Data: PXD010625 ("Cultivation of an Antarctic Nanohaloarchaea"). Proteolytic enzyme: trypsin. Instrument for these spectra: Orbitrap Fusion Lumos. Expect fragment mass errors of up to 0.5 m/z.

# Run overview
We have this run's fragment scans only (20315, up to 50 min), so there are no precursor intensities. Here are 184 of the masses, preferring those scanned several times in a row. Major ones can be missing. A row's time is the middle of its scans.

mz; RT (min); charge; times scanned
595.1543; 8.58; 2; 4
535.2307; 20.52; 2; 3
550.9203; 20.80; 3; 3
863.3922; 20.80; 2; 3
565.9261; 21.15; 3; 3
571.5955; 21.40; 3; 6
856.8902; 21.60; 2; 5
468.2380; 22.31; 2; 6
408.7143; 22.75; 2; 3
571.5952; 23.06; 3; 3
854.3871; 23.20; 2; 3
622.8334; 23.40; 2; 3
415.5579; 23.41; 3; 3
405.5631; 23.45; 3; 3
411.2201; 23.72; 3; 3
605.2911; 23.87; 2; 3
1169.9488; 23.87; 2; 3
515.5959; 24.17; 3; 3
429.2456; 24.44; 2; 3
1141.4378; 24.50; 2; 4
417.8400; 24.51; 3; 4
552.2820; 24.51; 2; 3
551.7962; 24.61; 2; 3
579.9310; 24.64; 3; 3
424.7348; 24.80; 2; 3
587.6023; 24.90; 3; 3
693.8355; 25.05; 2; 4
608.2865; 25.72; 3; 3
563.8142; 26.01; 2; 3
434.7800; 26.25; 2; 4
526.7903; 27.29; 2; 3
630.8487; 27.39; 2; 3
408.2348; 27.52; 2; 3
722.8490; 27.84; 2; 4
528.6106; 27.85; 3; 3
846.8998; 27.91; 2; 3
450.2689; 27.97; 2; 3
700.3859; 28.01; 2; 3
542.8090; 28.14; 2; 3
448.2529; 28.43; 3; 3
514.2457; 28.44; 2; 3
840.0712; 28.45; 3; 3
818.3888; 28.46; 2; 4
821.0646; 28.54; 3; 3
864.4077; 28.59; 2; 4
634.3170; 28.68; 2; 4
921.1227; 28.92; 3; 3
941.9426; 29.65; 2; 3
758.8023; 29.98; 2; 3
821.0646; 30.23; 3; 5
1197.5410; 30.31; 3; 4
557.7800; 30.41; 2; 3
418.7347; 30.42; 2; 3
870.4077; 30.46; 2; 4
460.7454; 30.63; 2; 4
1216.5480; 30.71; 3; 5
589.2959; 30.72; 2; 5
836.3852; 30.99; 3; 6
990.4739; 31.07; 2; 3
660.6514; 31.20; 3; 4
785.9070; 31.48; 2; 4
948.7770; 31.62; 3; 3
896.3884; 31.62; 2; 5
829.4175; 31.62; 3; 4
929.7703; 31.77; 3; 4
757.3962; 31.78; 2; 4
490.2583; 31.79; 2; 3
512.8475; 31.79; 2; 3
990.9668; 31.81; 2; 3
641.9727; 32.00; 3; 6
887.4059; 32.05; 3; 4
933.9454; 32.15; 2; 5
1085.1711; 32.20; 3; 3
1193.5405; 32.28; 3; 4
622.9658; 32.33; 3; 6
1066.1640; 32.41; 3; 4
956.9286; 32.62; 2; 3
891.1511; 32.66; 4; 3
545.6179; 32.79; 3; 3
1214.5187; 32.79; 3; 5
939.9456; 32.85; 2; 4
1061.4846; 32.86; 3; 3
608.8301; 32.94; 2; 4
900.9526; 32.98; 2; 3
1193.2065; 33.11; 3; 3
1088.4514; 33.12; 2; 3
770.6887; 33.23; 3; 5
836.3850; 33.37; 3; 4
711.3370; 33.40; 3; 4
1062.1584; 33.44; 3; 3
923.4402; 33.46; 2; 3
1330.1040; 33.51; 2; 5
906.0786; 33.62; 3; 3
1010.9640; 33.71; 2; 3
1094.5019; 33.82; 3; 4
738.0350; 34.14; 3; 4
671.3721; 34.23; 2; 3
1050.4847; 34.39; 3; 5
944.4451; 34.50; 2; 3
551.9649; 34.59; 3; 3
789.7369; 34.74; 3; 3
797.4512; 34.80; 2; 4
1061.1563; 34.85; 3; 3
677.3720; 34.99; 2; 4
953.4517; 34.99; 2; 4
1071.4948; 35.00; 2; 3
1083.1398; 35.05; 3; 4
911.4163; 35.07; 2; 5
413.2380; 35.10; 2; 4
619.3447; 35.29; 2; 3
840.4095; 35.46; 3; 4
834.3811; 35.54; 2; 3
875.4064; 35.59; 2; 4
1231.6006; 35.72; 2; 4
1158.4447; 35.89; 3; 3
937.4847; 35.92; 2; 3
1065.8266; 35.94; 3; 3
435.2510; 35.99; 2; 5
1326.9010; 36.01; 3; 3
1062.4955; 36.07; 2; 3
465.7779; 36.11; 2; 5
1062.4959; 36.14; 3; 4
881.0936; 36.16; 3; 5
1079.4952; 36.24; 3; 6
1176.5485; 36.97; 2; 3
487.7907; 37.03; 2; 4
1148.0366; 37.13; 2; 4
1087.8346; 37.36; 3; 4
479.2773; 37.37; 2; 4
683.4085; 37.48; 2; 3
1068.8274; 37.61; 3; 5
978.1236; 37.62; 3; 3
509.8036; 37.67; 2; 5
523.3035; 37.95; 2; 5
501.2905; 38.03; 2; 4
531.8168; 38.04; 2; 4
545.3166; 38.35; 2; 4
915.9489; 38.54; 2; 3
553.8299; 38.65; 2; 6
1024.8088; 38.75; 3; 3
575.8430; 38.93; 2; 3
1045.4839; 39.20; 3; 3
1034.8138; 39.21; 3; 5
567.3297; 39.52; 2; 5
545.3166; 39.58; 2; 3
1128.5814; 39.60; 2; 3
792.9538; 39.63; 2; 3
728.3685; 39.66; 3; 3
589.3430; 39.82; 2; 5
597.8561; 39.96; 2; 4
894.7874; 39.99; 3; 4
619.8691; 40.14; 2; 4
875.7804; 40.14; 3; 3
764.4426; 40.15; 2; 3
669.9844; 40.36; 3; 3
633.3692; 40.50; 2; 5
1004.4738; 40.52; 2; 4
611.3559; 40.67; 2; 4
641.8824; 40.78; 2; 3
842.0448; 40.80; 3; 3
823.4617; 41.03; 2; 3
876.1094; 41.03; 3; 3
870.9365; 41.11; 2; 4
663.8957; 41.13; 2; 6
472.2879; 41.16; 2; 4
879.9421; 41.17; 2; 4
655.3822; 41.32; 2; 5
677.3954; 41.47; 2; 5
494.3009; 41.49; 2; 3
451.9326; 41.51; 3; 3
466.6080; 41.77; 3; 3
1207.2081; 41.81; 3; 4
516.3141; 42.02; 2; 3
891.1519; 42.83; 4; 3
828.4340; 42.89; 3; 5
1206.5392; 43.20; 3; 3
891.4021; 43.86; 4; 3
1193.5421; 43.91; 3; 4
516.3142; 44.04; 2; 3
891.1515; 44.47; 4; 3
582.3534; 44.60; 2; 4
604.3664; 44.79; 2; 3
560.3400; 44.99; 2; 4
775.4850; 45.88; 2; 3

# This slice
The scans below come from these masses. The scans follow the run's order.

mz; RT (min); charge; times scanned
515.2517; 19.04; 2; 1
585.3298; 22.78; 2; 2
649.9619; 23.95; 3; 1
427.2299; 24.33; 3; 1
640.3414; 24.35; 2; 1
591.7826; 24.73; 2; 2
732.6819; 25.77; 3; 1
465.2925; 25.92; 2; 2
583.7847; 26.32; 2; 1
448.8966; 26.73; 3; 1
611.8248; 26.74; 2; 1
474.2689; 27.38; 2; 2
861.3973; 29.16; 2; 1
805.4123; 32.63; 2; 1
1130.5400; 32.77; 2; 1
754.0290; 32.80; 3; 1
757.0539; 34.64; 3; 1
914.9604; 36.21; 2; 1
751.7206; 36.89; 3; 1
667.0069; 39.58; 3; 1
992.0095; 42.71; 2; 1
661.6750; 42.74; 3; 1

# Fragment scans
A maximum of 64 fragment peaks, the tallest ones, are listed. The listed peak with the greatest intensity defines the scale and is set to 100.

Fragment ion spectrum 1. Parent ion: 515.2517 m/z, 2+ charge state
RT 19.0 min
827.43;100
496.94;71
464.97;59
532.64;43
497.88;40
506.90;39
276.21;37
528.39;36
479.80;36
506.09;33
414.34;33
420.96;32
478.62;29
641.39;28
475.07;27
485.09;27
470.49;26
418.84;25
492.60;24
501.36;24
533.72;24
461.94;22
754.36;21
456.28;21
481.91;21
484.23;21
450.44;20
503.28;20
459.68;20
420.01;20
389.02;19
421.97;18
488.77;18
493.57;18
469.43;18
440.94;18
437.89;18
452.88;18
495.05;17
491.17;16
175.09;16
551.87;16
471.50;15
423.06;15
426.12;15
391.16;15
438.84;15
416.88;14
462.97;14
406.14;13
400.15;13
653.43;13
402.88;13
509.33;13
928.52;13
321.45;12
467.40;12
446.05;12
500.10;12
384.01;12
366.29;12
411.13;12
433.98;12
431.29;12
Peak identities: 276.21 (y2), 391.16 (y3), 528.39 (y4), 641.39 (y5), 321.45 (y5 2+), 827.43 (y7), 414.34 (y7 2+), 928.52 (y8), 464.97 (y8 2+), 754.36 (b7), 484.23 (b5-H2O), 175.09 (a2 or y1), 506.09 (precursor-H2O 2+)
Best candidate: TTGELHDTR
ID confidence: 0.99

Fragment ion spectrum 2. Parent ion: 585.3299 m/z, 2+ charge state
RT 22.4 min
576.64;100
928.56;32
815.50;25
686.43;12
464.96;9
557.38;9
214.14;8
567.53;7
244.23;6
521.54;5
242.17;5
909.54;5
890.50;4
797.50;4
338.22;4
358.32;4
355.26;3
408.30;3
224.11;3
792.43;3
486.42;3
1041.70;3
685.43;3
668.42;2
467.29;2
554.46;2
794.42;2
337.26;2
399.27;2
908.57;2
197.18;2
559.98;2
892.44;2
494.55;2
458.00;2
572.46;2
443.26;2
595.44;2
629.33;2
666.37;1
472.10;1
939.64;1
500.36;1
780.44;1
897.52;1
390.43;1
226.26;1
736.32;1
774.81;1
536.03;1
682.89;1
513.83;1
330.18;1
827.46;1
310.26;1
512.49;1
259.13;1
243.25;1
Peak identities: 244.23 (y2), 358.32 (y3), 486.42 (y4), 557.38 (y5), 686.43 (y6), 815.50 (y7), 408.30 (y7 2+), 928.56 (y8), 464.96 (y8 2+), 1041.70 (y9), 521.54 (y9 2+), 242.17 (b2), 355.26 (b3), 668.42 (y6-H2O), 797.50 (y7-H2O), 399.27 (y7-H2O 2+), 224.11 (b2-H2O), 337.26 (b3-H2O), 338.22 (b3-NH3), 467.29 (b4-NH3), 794.42 (b7-H2O), 908.57 (b8-H2O), 909.54 (b8-NH3), 214.14 (a2), 576.64 (precursor-H2O 2+)
Best candidate: QLIEEAKNPK
ID confidence: 0.99

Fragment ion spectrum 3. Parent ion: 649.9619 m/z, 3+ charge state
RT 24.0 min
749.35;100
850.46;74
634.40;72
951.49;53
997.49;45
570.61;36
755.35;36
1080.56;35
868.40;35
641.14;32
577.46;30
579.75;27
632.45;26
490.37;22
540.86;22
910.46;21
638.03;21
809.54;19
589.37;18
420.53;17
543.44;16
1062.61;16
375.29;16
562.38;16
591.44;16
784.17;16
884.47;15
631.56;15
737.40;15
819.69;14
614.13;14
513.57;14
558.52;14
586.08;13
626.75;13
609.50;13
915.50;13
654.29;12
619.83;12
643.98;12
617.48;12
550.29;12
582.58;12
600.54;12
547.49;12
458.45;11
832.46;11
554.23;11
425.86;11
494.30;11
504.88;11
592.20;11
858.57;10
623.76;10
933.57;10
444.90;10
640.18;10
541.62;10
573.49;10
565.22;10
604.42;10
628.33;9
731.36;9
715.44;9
Peak identities: 375.29 (y3), 490.37 (y4), 577.46 (y5), 634.40 (y6), 749.35 (y7), 850.46 (y8), 425.86 (y8 2+), 951.49 (y9), 1080.56 (y10), 494.30 (b4), 654.29 (b5), 755.35 (b6), 868.40 (b7), 997.49 (b8), 600.54 (b10 2+), 731.36 (y7-H2O), 737.40 (b6-H2O), 540.86 (y10 2+ or b9-H2O 2+)
Best candidate: IDHQC[Carbamidomethyl]TLETTDGSDVTR
ID confidence: 0.99

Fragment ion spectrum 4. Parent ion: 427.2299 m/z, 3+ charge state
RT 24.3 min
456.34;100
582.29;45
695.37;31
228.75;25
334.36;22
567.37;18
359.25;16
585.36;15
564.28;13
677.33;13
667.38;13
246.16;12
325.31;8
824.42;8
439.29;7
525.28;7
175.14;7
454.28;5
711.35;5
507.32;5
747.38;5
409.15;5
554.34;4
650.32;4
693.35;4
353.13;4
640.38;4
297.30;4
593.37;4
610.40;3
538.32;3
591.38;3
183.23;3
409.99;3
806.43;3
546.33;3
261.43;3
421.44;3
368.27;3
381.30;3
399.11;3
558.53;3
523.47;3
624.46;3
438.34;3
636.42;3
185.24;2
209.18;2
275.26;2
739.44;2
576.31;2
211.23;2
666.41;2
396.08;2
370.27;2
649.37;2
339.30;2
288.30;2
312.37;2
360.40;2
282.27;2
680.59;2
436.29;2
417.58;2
Peak identities: 175.14 (y1), 246.16 (y2), 359.25 (y3), 456.34 (y4), 228.75 (y4 2+), 585.36 (y5), 353.13 (b4), 454.28 (b5), 525.28 (b6), 582.29 (b7), 695.37 (b8), 824.42 (b9), 438.34 (y4-H2O), 439.29 (y4-NH3), 567.37 (y5-H2O), 564.28 (b7-H2O), 677.33 (b8-H2O), 806.43 (b9-H2O), 667.38 (a8), 360.40 (y3 iso1)
Best candidate: GSAHTAGIEPIAR
ID confidence: 0.99

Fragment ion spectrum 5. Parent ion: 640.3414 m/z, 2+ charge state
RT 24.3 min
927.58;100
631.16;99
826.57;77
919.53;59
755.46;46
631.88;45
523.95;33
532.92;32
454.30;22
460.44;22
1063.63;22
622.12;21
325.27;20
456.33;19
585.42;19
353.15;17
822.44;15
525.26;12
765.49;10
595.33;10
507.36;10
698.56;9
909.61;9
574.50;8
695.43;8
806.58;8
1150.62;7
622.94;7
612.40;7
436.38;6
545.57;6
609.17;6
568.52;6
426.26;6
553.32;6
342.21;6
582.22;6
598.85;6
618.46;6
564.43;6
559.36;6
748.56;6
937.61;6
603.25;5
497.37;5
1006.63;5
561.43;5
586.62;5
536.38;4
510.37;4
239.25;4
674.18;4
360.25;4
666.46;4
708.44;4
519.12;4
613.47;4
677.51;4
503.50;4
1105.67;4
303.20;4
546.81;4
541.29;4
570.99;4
The same neutral mass as scan 4, in a different charge state and at about the same time. The peaks in common include that scan's b4, b5, b6, b7, b8, y4 and y5.
Peak identities: 456.33 (y4), 585.42 (y5), 698.56 (y6), 755.46 (y7), 826.57 (y8), 927.58 (y9), 532.92 (y10 2+), 353.15 (b4), 454.30 (b5), 525.26 (b6), 582.22 (b7), 695.43 (b8), 1105.67 (b12), 342.21 (y3-NH3), 909.61 (y9-H2O), 523.95 (y10-H2O 2+), 436.38 (b5-H2O), 507.36 (b6-H2O), 564.43 (b7-H2O), 677.51 (b8-H2O), 806.58 (b9-H2O), 325.27 (a4), 426.26 (a5), 1006.63 (a11), 631.16 (precursor-H2O 2+), 586.62 (y5 iso1)
Best candidate: GSAHTAGIEPIAR
ID confidence: 0.99

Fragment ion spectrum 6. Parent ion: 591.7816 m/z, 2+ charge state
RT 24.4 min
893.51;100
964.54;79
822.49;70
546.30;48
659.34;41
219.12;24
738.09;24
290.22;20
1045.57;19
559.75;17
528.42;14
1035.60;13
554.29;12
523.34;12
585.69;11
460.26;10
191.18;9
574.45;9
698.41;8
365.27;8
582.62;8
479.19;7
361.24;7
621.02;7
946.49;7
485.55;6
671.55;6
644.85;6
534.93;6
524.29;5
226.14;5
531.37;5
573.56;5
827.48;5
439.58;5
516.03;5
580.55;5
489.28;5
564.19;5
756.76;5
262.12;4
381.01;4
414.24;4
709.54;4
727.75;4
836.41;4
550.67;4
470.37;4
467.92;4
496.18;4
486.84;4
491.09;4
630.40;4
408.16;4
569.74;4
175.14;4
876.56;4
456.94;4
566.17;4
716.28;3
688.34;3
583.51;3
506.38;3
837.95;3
Peak identities: 175.14 (y1), 489.28 (y4), 546.30 (y5), 659.34 (y6), 822.49 (y7), 893.51 (y8), 964.54 (y9), 1035.60 (y10), 219.12 (b2), 290.22 (b3), 361.24 (b4), 524.29 (b5), 876.56 (y8-NH3), 946.49 (y9-H2O), 191.18 (a2), 262.12 (a3)
Best candidate: M[Oxidation]AAAYIGNAER
ID confidence: 0.99

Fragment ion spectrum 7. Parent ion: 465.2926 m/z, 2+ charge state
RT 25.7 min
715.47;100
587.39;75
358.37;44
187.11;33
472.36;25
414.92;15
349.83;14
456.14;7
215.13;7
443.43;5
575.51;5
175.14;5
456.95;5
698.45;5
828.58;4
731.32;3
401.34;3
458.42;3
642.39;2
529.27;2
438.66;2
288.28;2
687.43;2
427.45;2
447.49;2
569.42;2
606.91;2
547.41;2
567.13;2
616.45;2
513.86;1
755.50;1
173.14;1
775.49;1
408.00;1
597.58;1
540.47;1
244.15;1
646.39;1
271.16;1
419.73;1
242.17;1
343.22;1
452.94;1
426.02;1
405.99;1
Peak identities: 175.14 (y1), 288.28 (y2), 401.34 (y3), 472.36 (y4), 587.39 (y5), 715.47 (y6), 358.37 (y6 2+), 828.58 (y7), 414.92 (y7 2+), 215.13 (b2), 458.42 (b4), 529.27 (b5), 642.39 (b6), 698.45 (y6-NH3), 187.11 (a2)
Best candidate: TLKDAIIR
ID confidence: 0.99

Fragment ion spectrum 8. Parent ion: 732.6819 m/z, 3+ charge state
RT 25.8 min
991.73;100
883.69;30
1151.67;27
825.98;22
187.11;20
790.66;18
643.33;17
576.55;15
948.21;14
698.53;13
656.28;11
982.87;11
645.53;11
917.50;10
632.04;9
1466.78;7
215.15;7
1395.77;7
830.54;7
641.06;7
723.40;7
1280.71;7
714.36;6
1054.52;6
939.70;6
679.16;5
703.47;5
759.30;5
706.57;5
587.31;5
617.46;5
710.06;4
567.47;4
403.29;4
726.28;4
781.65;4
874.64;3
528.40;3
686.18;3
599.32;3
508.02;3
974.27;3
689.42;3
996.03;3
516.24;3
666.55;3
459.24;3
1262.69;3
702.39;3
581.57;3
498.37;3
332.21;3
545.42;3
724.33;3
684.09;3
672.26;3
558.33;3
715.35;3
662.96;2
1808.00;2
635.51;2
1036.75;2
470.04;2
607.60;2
Peak identities: 587.31 (y4), 830.54 (y7), 917.50 (y8), 1054.52 (y9), 1151.67 (y10), 576.55 (y10 2+), 1280.71 (y11), 641.06 (y11 2+), 1395.77 (y12), 698.53 (y12 2+), 1466.78 (y13), 790.66 (y14 2+), 825.98 (y15 2+), 883.69 (y16 2+), 948.21 (y17 2+), 991.73 (y18 2+), 215.15 (b2), 617.46 (b6), 684.09 (b13 2+), 567.47 (y10-H2O 2+), 1262.69 (y11-H2O), 689.42 (y12-H2O 2+), 781.65 (y14-H2O 2+), 874.64 (y16-H2O 2+), 599.32 (b6-H2O), 187.11 (a2), 403.29 (a4), 982.87 (y18-H2O 2+ or y18-NH3 2+)
Best candidate: TLSEDALADEPHSADGKFHR
ID confidence: 0.98

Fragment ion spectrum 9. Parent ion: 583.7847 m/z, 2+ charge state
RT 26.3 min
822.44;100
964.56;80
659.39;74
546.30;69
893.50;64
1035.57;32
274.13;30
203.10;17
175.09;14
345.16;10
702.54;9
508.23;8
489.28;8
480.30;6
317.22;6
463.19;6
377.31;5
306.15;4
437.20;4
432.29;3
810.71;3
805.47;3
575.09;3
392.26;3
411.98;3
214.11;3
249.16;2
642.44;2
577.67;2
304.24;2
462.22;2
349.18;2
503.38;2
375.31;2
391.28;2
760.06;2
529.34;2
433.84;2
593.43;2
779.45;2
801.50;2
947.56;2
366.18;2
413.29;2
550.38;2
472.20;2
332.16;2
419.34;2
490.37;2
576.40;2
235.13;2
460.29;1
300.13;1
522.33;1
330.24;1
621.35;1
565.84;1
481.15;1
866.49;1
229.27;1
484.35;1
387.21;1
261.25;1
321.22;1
Relative to scan 6, this peptide measures about 15.99 Da lighter. Shared peaks include that scan's y4, y5, y6, y7, y8, y9 and y10. Moved by the same mass: that scan's b2 to 203.10, b3 to 274.13, b4 to 345.16, b5 to 508.23.
Peak identities: 304.24 (y2), 489.28 (y4), 546.30 (y5), 659.39 (y6), 822.44 (y7), 411.98 (y7 2+), 893.50 (y8), 964.56 (y9), 1035.57 (y10), 203.10 (b2), 274.13 (b3), 345.16 (b4), 508.23 (b5), 642.44 (y6-NH3), 805.47 (y7-NH3), 317.22 (a4), 480.30 (a5), 175.09 (a2 or y1), 490.37 (y4 iso1)
Best candidate: MAAAYIGNAER
ID confidence: 0.99

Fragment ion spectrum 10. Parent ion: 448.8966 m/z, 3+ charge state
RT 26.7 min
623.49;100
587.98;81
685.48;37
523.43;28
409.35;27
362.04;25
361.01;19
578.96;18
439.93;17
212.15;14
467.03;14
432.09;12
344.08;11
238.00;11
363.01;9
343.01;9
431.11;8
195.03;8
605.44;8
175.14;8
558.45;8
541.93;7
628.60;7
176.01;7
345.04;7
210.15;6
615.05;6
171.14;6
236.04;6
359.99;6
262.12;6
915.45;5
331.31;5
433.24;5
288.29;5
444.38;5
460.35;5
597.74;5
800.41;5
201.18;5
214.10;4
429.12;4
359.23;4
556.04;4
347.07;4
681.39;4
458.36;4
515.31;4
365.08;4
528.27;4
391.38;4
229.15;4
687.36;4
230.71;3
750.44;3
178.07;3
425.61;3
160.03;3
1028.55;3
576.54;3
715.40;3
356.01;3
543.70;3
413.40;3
Peak identities: 175.14 (y1), 331.31 (y2), 460.35 (y3), 409.35 (y6 2+), 467.03 (y7 2+), 523.43 (y8 2+), 587.98 (y9 2+), 623.49 (y10 2+), 171.14 (b2), 413.40 (b4), 528.27 (b5), 578.96 (y9-H2O 2+)
Best candidate: VAELDLEDERR
ID confidence: 0.99

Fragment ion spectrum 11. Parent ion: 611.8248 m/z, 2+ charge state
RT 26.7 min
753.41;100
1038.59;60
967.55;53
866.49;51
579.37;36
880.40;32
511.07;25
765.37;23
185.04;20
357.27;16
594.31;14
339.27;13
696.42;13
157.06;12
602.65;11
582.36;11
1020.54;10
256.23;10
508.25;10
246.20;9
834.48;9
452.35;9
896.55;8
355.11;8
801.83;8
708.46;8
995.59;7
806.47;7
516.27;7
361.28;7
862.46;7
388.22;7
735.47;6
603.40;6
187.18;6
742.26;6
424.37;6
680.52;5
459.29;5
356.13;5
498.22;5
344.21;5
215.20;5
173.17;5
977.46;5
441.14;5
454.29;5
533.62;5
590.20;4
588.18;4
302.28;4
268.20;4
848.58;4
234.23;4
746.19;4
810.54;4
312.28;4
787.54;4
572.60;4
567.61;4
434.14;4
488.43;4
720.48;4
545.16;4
Peak identities: 234.23 (y2), 454.29 (y4), 582.36 (y6), 696.42 (y7), 753.41 (y8), 866.49 (y9), 967.55 (y10), 1038.59 (y11), 185.04 (b2), 256.23 (b3), 357.27 (b4), 735.47 (y8-H2O), 848.58 (y9-H2O), 1020.54 (y11-H2O), 339.27 (b4-H2O), 452.35 (b5-H2O), 157.06 (a2), 602.65 (precursor-H2O 2+)
Best candidate: ALATIGNAGGYSK
ID confidence: 0.99

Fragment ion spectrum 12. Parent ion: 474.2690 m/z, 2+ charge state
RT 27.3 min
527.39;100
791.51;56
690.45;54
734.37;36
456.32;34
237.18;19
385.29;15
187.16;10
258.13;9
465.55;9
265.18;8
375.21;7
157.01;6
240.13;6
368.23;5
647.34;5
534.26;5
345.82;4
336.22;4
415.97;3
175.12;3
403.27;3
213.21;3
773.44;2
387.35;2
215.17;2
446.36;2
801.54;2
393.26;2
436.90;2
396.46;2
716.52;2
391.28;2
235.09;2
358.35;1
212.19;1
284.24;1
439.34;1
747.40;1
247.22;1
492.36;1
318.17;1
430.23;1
Peak identities: 175.12 (y1), 385.29 (y3), 456.32 (y4), 527.39 (y5), 690.45 (y6), 345.82 (y6 2+), 791.51 (y7), 258.13 (b3), 368.23 (y3-NH3), 240.13 (b3-H2O), 403.27 (b4-H2O), 465.55 (precursor-H2O 2+)
Best candidate: GVTYAAPLR
ID confidence: 0.99

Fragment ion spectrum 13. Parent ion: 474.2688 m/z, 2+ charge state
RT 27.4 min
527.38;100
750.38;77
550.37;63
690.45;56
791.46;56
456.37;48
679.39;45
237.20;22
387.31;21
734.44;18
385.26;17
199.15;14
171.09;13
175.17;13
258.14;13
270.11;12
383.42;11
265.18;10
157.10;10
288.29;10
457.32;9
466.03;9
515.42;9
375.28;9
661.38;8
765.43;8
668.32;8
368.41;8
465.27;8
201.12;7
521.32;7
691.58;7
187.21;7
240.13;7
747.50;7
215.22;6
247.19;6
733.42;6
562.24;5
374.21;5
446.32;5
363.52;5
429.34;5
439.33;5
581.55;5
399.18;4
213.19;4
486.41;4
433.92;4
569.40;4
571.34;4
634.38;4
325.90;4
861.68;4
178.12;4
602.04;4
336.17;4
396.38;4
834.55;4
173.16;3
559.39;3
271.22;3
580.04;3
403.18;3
The same precursor as scan 12 and at about the same time. Shared peaks include scan 12's b3, y1, y3, y4, y5, y6 and y7.
Peak identities: 175.17 (y1), 288.29 (y2), 385.26 (y3), 456.37 (y4), 527.38 (y5), 690.45 (y6), 791.46 (y7), 157.10 (b2), 258.14 (b3), 439.33 (y4-NH3), 240.13 (b3-H2O), 403.18 (b4-H2O), 457.32 (y4 iso1), 691.58 (y6 iso1)
Best candidate: GVTYAAPLR
ID confidence: 0.99

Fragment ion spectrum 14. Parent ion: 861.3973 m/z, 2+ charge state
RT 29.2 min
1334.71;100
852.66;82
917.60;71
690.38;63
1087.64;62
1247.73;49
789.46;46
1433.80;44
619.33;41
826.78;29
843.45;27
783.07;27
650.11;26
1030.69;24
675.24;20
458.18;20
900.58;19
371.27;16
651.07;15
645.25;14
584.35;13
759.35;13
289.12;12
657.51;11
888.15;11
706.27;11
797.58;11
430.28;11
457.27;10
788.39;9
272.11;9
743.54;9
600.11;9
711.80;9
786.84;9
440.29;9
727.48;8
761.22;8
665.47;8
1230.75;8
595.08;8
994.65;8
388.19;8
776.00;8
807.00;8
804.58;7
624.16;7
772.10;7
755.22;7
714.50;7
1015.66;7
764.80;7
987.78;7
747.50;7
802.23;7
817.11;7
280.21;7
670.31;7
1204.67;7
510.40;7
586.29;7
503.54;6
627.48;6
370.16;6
Peak identities: 619.33 (y6), 690.38 (y7), 789.46 (y8), 917.60 (y9), 1030.69 (y10), 1087.64 (y11), 1247.73 (y12), 1334.71 (y13), 1433.80 (y14), 797.58 (y15 2+), 289.12 (b2), 388.19 (b3), 900.58 (y9-NH3), 272.11 (b2-NH3), 370.16 (b3-H2O), 371.27 (b3-NH3), 457.27 (b4-H2O), 458.18 (b4-NH3), 675.24 (b6-NH3), 788.39 (b7-NH3), 852.66 (precursor-H2O 2+)
Best candidate: QC[Carbamidomethyl]VSC[Carbamidomethyl]GIQVAGMNAAR
ID confidence: 0.99

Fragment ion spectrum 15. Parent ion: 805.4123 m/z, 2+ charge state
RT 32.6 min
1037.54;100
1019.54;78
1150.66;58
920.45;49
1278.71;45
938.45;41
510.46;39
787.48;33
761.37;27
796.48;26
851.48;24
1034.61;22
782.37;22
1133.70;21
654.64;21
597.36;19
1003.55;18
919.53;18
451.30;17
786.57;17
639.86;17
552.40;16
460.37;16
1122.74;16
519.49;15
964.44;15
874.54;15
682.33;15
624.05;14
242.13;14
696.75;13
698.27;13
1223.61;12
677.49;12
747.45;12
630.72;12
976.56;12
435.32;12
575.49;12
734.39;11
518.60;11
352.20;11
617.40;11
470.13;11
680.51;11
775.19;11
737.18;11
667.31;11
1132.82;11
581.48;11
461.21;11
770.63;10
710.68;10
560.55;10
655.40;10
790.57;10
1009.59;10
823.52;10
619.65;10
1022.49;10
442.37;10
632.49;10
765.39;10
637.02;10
Peak identities: 460.37 (y4), 352.20 (b3), 451.30 (b4), 552.40 (b5), 680.51 (b6), 851.48 (b8), 938.45 (b9), 1037.54 (b10), 519.49 (b10 2+), 1150.66 (b11), 1278.71 (b12), 920.45 (b9-H2O), 1019.54 (b10-H2O), 1133.70 (b11-NH3), 1009.59 (a10), 796.48 (precursor-H2O 2+)
Best candidate: DVHVTQNGSVIQLAE
ID confidence: 0.99

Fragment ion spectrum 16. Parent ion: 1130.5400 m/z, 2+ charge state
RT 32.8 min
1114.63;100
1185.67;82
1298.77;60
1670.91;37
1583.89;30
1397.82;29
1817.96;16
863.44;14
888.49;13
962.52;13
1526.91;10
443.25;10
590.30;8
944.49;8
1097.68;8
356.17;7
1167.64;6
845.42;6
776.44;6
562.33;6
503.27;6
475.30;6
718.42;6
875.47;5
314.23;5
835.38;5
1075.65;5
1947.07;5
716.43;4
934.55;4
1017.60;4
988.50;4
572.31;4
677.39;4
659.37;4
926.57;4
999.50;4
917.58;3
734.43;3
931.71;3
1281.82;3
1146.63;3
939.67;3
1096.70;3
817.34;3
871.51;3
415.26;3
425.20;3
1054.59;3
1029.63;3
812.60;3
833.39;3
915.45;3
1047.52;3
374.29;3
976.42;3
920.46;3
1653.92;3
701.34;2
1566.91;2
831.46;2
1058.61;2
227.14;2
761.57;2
Peak identities: 374.29 (y3), 475.30 (y4), 718.42 (y6), 831.46 (y7), 888.49 (y8), 1017.60 (y9), 1114.63 (y10), 1185.67 (y11), 1298.77 (y12), 1397.82 (y13), 1526.91 (y14), 1583.89 (y15), 1670.91 (y16), 1817.96 (y17), 1947.07 (y18), 314.23 (b3), 443.25 (b4), 590.30 (b5), 677.39 (b6), 734.43 (b7), 863.44 (b8), 962.52 (b9), 1075.65 (b10), 1146.63 (b11), 701.34 (y6-NH3), 871.51 (y8-NH3), 999.50 (y9-H2O), 1096.70 (y10-H2O), 1097.68 (y10-NH3), 1167.64 (y11-H2O), 1566.91 (y15-NH3), 1653.92 (y16-NH3), 425.20 (b4-H2O), 572.31 (b5-H2O), 659.37 (b6-H2O), 716.43 (b7-H2O), 845.42 (b8-H2O), 944.49 (b9-H2O), 415.26 (a4), 562.33 (a5), 835.38 (a8), 934.55 (a9), 1047.52 (a10)
Best candidate: SPEEFSGEVIAPEGLNETAQR
ID confidence: 0.99

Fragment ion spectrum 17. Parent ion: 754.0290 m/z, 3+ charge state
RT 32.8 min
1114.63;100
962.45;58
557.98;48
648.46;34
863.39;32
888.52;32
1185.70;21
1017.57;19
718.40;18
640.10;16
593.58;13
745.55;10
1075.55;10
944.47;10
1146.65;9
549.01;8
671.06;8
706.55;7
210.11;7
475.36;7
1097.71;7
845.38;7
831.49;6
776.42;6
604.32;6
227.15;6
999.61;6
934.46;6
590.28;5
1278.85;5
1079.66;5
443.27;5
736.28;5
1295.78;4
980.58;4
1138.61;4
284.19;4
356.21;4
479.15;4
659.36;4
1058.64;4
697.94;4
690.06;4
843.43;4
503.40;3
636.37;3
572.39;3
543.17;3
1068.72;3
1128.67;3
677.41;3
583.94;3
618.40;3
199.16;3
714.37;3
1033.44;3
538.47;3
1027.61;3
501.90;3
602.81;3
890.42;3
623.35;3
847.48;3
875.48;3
The same neutral mass as scan 16, at another charge and at about the same time. Recurring here: scan 16's b11, y4, y6, y7, y8, y9, y10 and y11.
Peak identities: 475.36 (y4), 604.32 (y5), 718.40 (y6), 831.49 (y7), 888.52 (y8), 1017.57 (y9), 1114.63 (y10), 557.98 (y10 2+), 1185.70 (y11), 593.58 (y11 2+), 443.27 (b4), 590.28 (b5), 677.41 (b6), 863.39 (b8), 962.45 (b9), 1075.55 (b10), 538.47 (b10 2+), 1146.65 (b11), 999.61 (y9-H2O), 549.01 (y10-H2O 2+), 572.39 (b5-H2O), 659.36 (b6-H2O), 845.38 (b8-H2O)
Best candidate: SPEEFSGEVIAPEGLNETAQR
ID confidence: 0.99

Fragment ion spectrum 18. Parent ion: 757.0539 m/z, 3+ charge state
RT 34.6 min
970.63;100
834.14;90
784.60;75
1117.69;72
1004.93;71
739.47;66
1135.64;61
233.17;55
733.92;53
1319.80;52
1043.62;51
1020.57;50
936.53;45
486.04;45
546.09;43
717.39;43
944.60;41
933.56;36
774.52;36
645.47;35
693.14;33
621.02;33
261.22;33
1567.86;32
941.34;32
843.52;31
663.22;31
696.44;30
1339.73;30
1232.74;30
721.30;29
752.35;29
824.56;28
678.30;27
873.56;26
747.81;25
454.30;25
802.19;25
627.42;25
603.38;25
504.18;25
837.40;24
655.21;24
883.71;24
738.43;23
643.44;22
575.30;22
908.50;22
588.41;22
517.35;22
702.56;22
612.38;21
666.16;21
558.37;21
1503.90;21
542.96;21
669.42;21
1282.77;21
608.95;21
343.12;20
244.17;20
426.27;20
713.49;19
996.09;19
Peak identities: 517.35 (y4), 645.47 (y5), 774.52 (y6), 873.56 (y7), 970.63 (y8), 486.04 (y8 2+), 1117.69 (y9), 1232.74 (y10), 1319.80 (y11), 733.92 (y12 2+), 1567.86 (y13), 784.60 (y13 2+), 834.14 (y14 2+), 883.71 (y15 2+), 1004.93 (y17 2+), 261.22 (b2), 504.18 (b4), 603.38 (b5), 933.56 (b16 2+), 996.09 (y17-H2O 2+), 739.47 (b13-H2O 2+), 233.17 (a2), 627.42 (y5-H2O or y16 3+)
Best candidate: FLENVVTM[Oxidation]SDFPVEKIEQK
ID confidence: 0.99

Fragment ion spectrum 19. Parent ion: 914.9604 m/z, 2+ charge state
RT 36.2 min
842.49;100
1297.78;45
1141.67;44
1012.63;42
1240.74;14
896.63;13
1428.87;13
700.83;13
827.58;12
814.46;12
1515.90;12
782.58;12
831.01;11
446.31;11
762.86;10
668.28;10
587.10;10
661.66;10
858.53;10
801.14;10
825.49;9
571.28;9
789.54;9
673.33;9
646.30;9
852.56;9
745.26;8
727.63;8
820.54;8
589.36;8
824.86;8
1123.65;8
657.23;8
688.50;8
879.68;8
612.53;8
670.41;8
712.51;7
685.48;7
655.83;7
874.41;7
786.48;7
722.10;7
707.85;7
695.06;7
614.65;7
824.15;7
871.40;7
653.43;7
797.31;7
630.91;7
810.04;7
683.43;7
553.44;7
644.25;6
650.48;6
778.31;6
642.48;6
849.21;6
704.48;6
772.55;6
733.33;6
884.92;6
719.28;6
Peak identities: 446.31 (y4), 842.49 (y8), 1012.63 (y10), 1141.67 (y11), 1240.74 (y12), 1297.78 (y13), 1428.87 (y14), 1515.90 (y15), 589.36 (b6), 874.41 (b9), 825.49 (y8-NH3), 789.54 (a8), 571.28 (b6-H2O or y11 2+)
Best candidate: ELASMGVEGIPGIEGVDR
ID confidence: 0.99

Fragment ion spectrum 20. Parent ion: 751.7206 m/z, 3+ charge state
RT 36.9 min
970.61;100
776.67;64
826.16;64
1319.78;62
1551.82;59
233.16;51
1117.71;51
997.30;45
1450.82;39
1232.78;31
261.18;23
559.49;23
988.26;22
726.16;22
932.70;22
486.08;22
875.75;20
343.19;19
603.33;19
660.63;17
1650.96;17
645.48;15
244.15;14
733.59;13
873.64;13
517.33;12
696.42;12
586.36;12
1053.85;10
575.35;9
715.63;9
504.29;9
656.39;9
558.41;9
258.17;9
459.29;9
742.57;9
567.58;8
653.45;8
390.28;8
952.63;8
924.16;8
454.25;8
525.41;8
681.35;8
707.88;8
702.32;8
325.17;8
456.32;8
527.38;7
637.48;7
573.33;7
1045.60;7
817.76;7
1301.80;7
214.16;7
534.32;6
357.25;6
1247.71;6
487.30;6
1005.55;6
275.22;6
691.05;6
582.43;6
Against scan 18, the neutral mass is about 16.00 Da lighter. Shared peaks include scan 18's y4, y5, y7, y8, y8 2+, y9, y10 and y11. Moved by the same mass, divided by the ion's charge: scan 18's y12 2+ to 726.16, y13 to 1551.82, y13 2+ to 776.67, y14 2+ to 826.16, y15 2+ to 875.75.
Peak identities: 275.22 (y2), 517.33 (y4), 645.48 (y5), 873.64 (y7), 970.61 (y8), 486.08 (y8 2+), 1117.71 (y9), 559.49 (y9 2+), 1232.78 (y10), 1319.78 (y11), 660.63 (y11 2+), 1450.82 (y12), 726.16 (y12 2+), 1551.82 (y13), 776.67 (y13 2+), 1650.96 (y14), 826.16 (y14 2+), 875.75 (y15 2+), 932.70 (y16 2+), 997.30 (y17 2+), 1053.85 (y18 2+), 261.18 (b2), 390.28 (b3), 504.29 (b4), 603.33 (b5), 702.32 (b6), 691.05 (b12 2+), 258.17 (y2-NH3), 952.63 (y8-H2O), 1301.80 (y11-H2O), 988.26 (y17-H2O 2+), 586.36 (b5-NH3), 233.16 (a2), 575.35 (a5)
Best candidate: FLENVVTMSDFPVEKIEQK
ID confidence: 0.99

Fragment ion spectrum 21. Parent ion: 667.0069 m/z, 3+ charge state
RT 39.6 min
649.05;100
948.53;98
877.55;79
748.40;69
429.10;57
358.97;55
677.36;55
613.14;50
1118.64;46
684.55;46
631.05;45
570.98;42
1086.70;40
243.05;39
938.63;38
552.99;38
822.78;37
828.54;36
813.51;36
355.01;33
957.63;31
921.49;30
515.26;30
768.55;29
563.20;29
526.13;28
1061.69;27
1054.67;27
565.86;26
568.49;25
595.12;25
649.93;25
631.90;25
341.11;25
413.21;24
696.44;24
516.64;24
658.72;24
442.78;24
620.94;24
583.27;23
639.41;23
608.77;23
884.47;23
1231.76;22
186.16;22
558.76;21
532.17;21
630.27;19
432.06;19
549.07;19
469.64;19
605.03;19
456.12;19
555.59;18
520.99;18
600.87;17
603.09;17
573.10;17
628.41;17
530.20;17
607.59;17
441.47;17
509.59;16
Peak identities: 563.20 (y4), 677.36 (y5), 748.40 (y6), 877.55 (y7), 948.53 (y8), 1061.69 (y9), 1118.64 (y10), 1231.76 (y11), 822.78 (y14 2+), 186.16 (b2), 243.05 (b3), 639.41 (b6), 768.55 (b7), 938.63 (b9), 552.99 (b11-H2O 2+)
Best candidate: NAGLPWELGLAEANQM[Oxidation]LR
ID confidence: 0.99

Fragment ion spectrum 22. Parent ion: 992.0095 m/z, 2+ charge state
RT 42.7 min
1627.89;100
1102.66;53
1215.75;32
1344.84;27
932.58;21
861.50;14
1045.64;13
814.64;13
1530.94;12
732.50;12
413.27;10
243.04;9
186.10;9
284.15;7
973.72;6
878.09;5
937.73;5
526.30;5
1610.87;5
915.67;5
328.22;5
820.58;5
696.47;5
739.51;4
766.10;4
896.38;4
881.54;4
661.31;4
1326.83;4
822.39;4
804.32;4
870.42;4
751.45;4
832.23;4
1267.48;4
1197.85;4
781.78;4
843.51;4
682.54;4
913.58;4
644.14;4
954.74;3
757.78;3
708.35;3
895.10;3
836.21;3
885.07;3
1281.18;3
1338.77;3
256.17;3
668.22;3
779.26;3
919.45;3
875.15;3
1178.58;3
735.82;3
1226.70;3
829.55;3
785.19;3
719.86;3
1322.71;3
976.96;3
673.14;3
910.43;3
Compared with scan 21, the neutral mass is about 15.99 Da lighter. The peaks in common include that scan's b2 and b3. Shifted by that mass: scan 21's y5 to 661.31, y6 to 732.50, y7 to 861.50, y8 to 932.58, y9 to 1045.64.
Peak identities: 661.31 (y5), 732.50 (y6), 861.50 (y7), 932.58 (y8), 1045.64 (y9), 1102.66 (y10), 1215.75 (y11), 1344.84 (y12), 673.14 (y12 2+), 1530.94 (y13), 766.10 (y13 2+), 1627.89 (y14), 814.64 (y14 2+), 186.10 (b2), 243.04 (b3), 881.54 (b8), 1322.71 (b13), 843.51 (y7-H2O), 1197.85 (y11-H2O), 1326.83 (y12-H2O), 1610.87 (y14-NH3), 751.45 (b7-NH3), 328.22 (a4)
Best candidate: NAGLPWELGLAEANQMLR
ID confidence: 0.99

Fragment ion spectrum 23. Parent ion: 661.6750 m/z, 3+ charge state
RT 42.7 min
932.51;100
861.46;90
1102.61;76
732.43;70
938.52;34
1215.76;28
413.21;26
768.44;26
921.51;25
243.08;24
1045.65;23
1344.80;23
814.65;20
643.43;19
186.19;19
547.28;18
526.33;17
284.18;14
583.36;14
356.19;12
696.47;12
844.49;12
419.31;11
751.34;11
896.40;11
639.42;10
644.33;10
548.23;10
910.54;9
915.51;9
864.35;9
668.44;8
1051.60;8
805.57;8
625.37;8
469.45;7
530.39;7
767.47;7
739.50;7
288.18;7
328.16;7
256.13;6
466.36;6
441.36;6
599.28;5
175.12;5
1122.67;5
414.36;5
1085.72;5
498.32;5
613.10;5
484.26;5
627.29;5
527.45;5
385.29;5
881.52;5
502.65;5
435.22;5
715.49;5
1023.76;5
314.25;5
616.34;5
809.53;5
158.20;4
The same neutral mass as scan 22, at another charge and at about the same time. Recurring here: scan 22's y6, y7, y8, y9, y10, y11, y12 and y14 2+.
Peak identities: 175.12 (y1), 288.18 (y2), 419.31 (y3), 547.28 (y4), 732.43 (y6), 861.46 (y7), 932.51 (y8), 1045.65 (y9), 1102.61 (y10), 1215.76 (y11), 1344.80 (y12), 814.65 (y14 2+), 186.19 (b2), 243.08 (b3), 356.19 (b4), 639.42 (b6), 768.44 (b7), 881.52 (b8), 938.52 (b9), 1051.60 (b10), 526.33 (b10 2+), 1122.67 (b11), 530.39 (y4-NH3), 643.43 (y5-H2O), 715.49 (y6-NH3), 844.49 (y7-NH3), 915.51 (y8-NH3), 805.57 (y14-H2O 2+), 435.22 (b5-H2O), 751.34 (b7-NH3), 921.51 (b9-NH3)
Best candidate: NAGLPWELGLAEANQMLR
ID confidence: 0.99

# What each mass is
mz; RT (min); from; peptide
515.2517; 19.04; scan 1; TTGELHDTR
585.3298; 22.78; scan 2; QLIEEAKNPK
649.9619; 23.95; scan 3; IDHQC[Carbamidomethyl]TLETTDGSDVTR
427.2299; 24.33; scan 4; GSAHTAGIEPIAR
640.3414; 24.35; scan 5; GSAHTAGIEPIAR
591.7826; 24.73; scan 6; M[Oxidation]AAAYIGNAER
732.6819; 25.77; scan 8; TLSEDALADEPHSADGKFHR
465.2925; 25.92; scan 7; TLKDAIIR
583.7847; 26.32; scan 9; MAAAYIGNAER
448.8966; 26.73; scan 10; VAELDLEDERR
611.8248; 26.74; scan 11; ALATIGNAGGYSK
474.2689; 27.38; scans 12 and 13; GVTYAAPLR
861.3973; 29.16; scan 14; QC[Carbamidomethyl]VSC[Carbamidomethyl]GIQVAGMNAAR
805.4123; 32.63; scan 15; DVHVTQNGSVIQLAE
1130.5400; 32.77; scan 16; SPEEFSGEVIAPEGLNETAQR
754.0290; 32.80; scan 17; SPEEFSGEVIAPEGLNETAQR
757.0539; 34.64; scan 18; FLENVVTM[Oxidation]SDFPVEKIEQK
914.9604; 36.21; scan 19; ELASMGVEGIPGIEGVDR
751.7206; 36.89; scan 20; FLENVVTMSDFPVEKIEQK
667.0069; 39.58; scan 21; NAGLPWELGLAEANQM[Oxidation]LR
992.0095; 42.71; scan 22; NAGLPWELGLAEANQMLR
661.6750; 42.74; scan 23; NAGLPWELGLAEANQMLR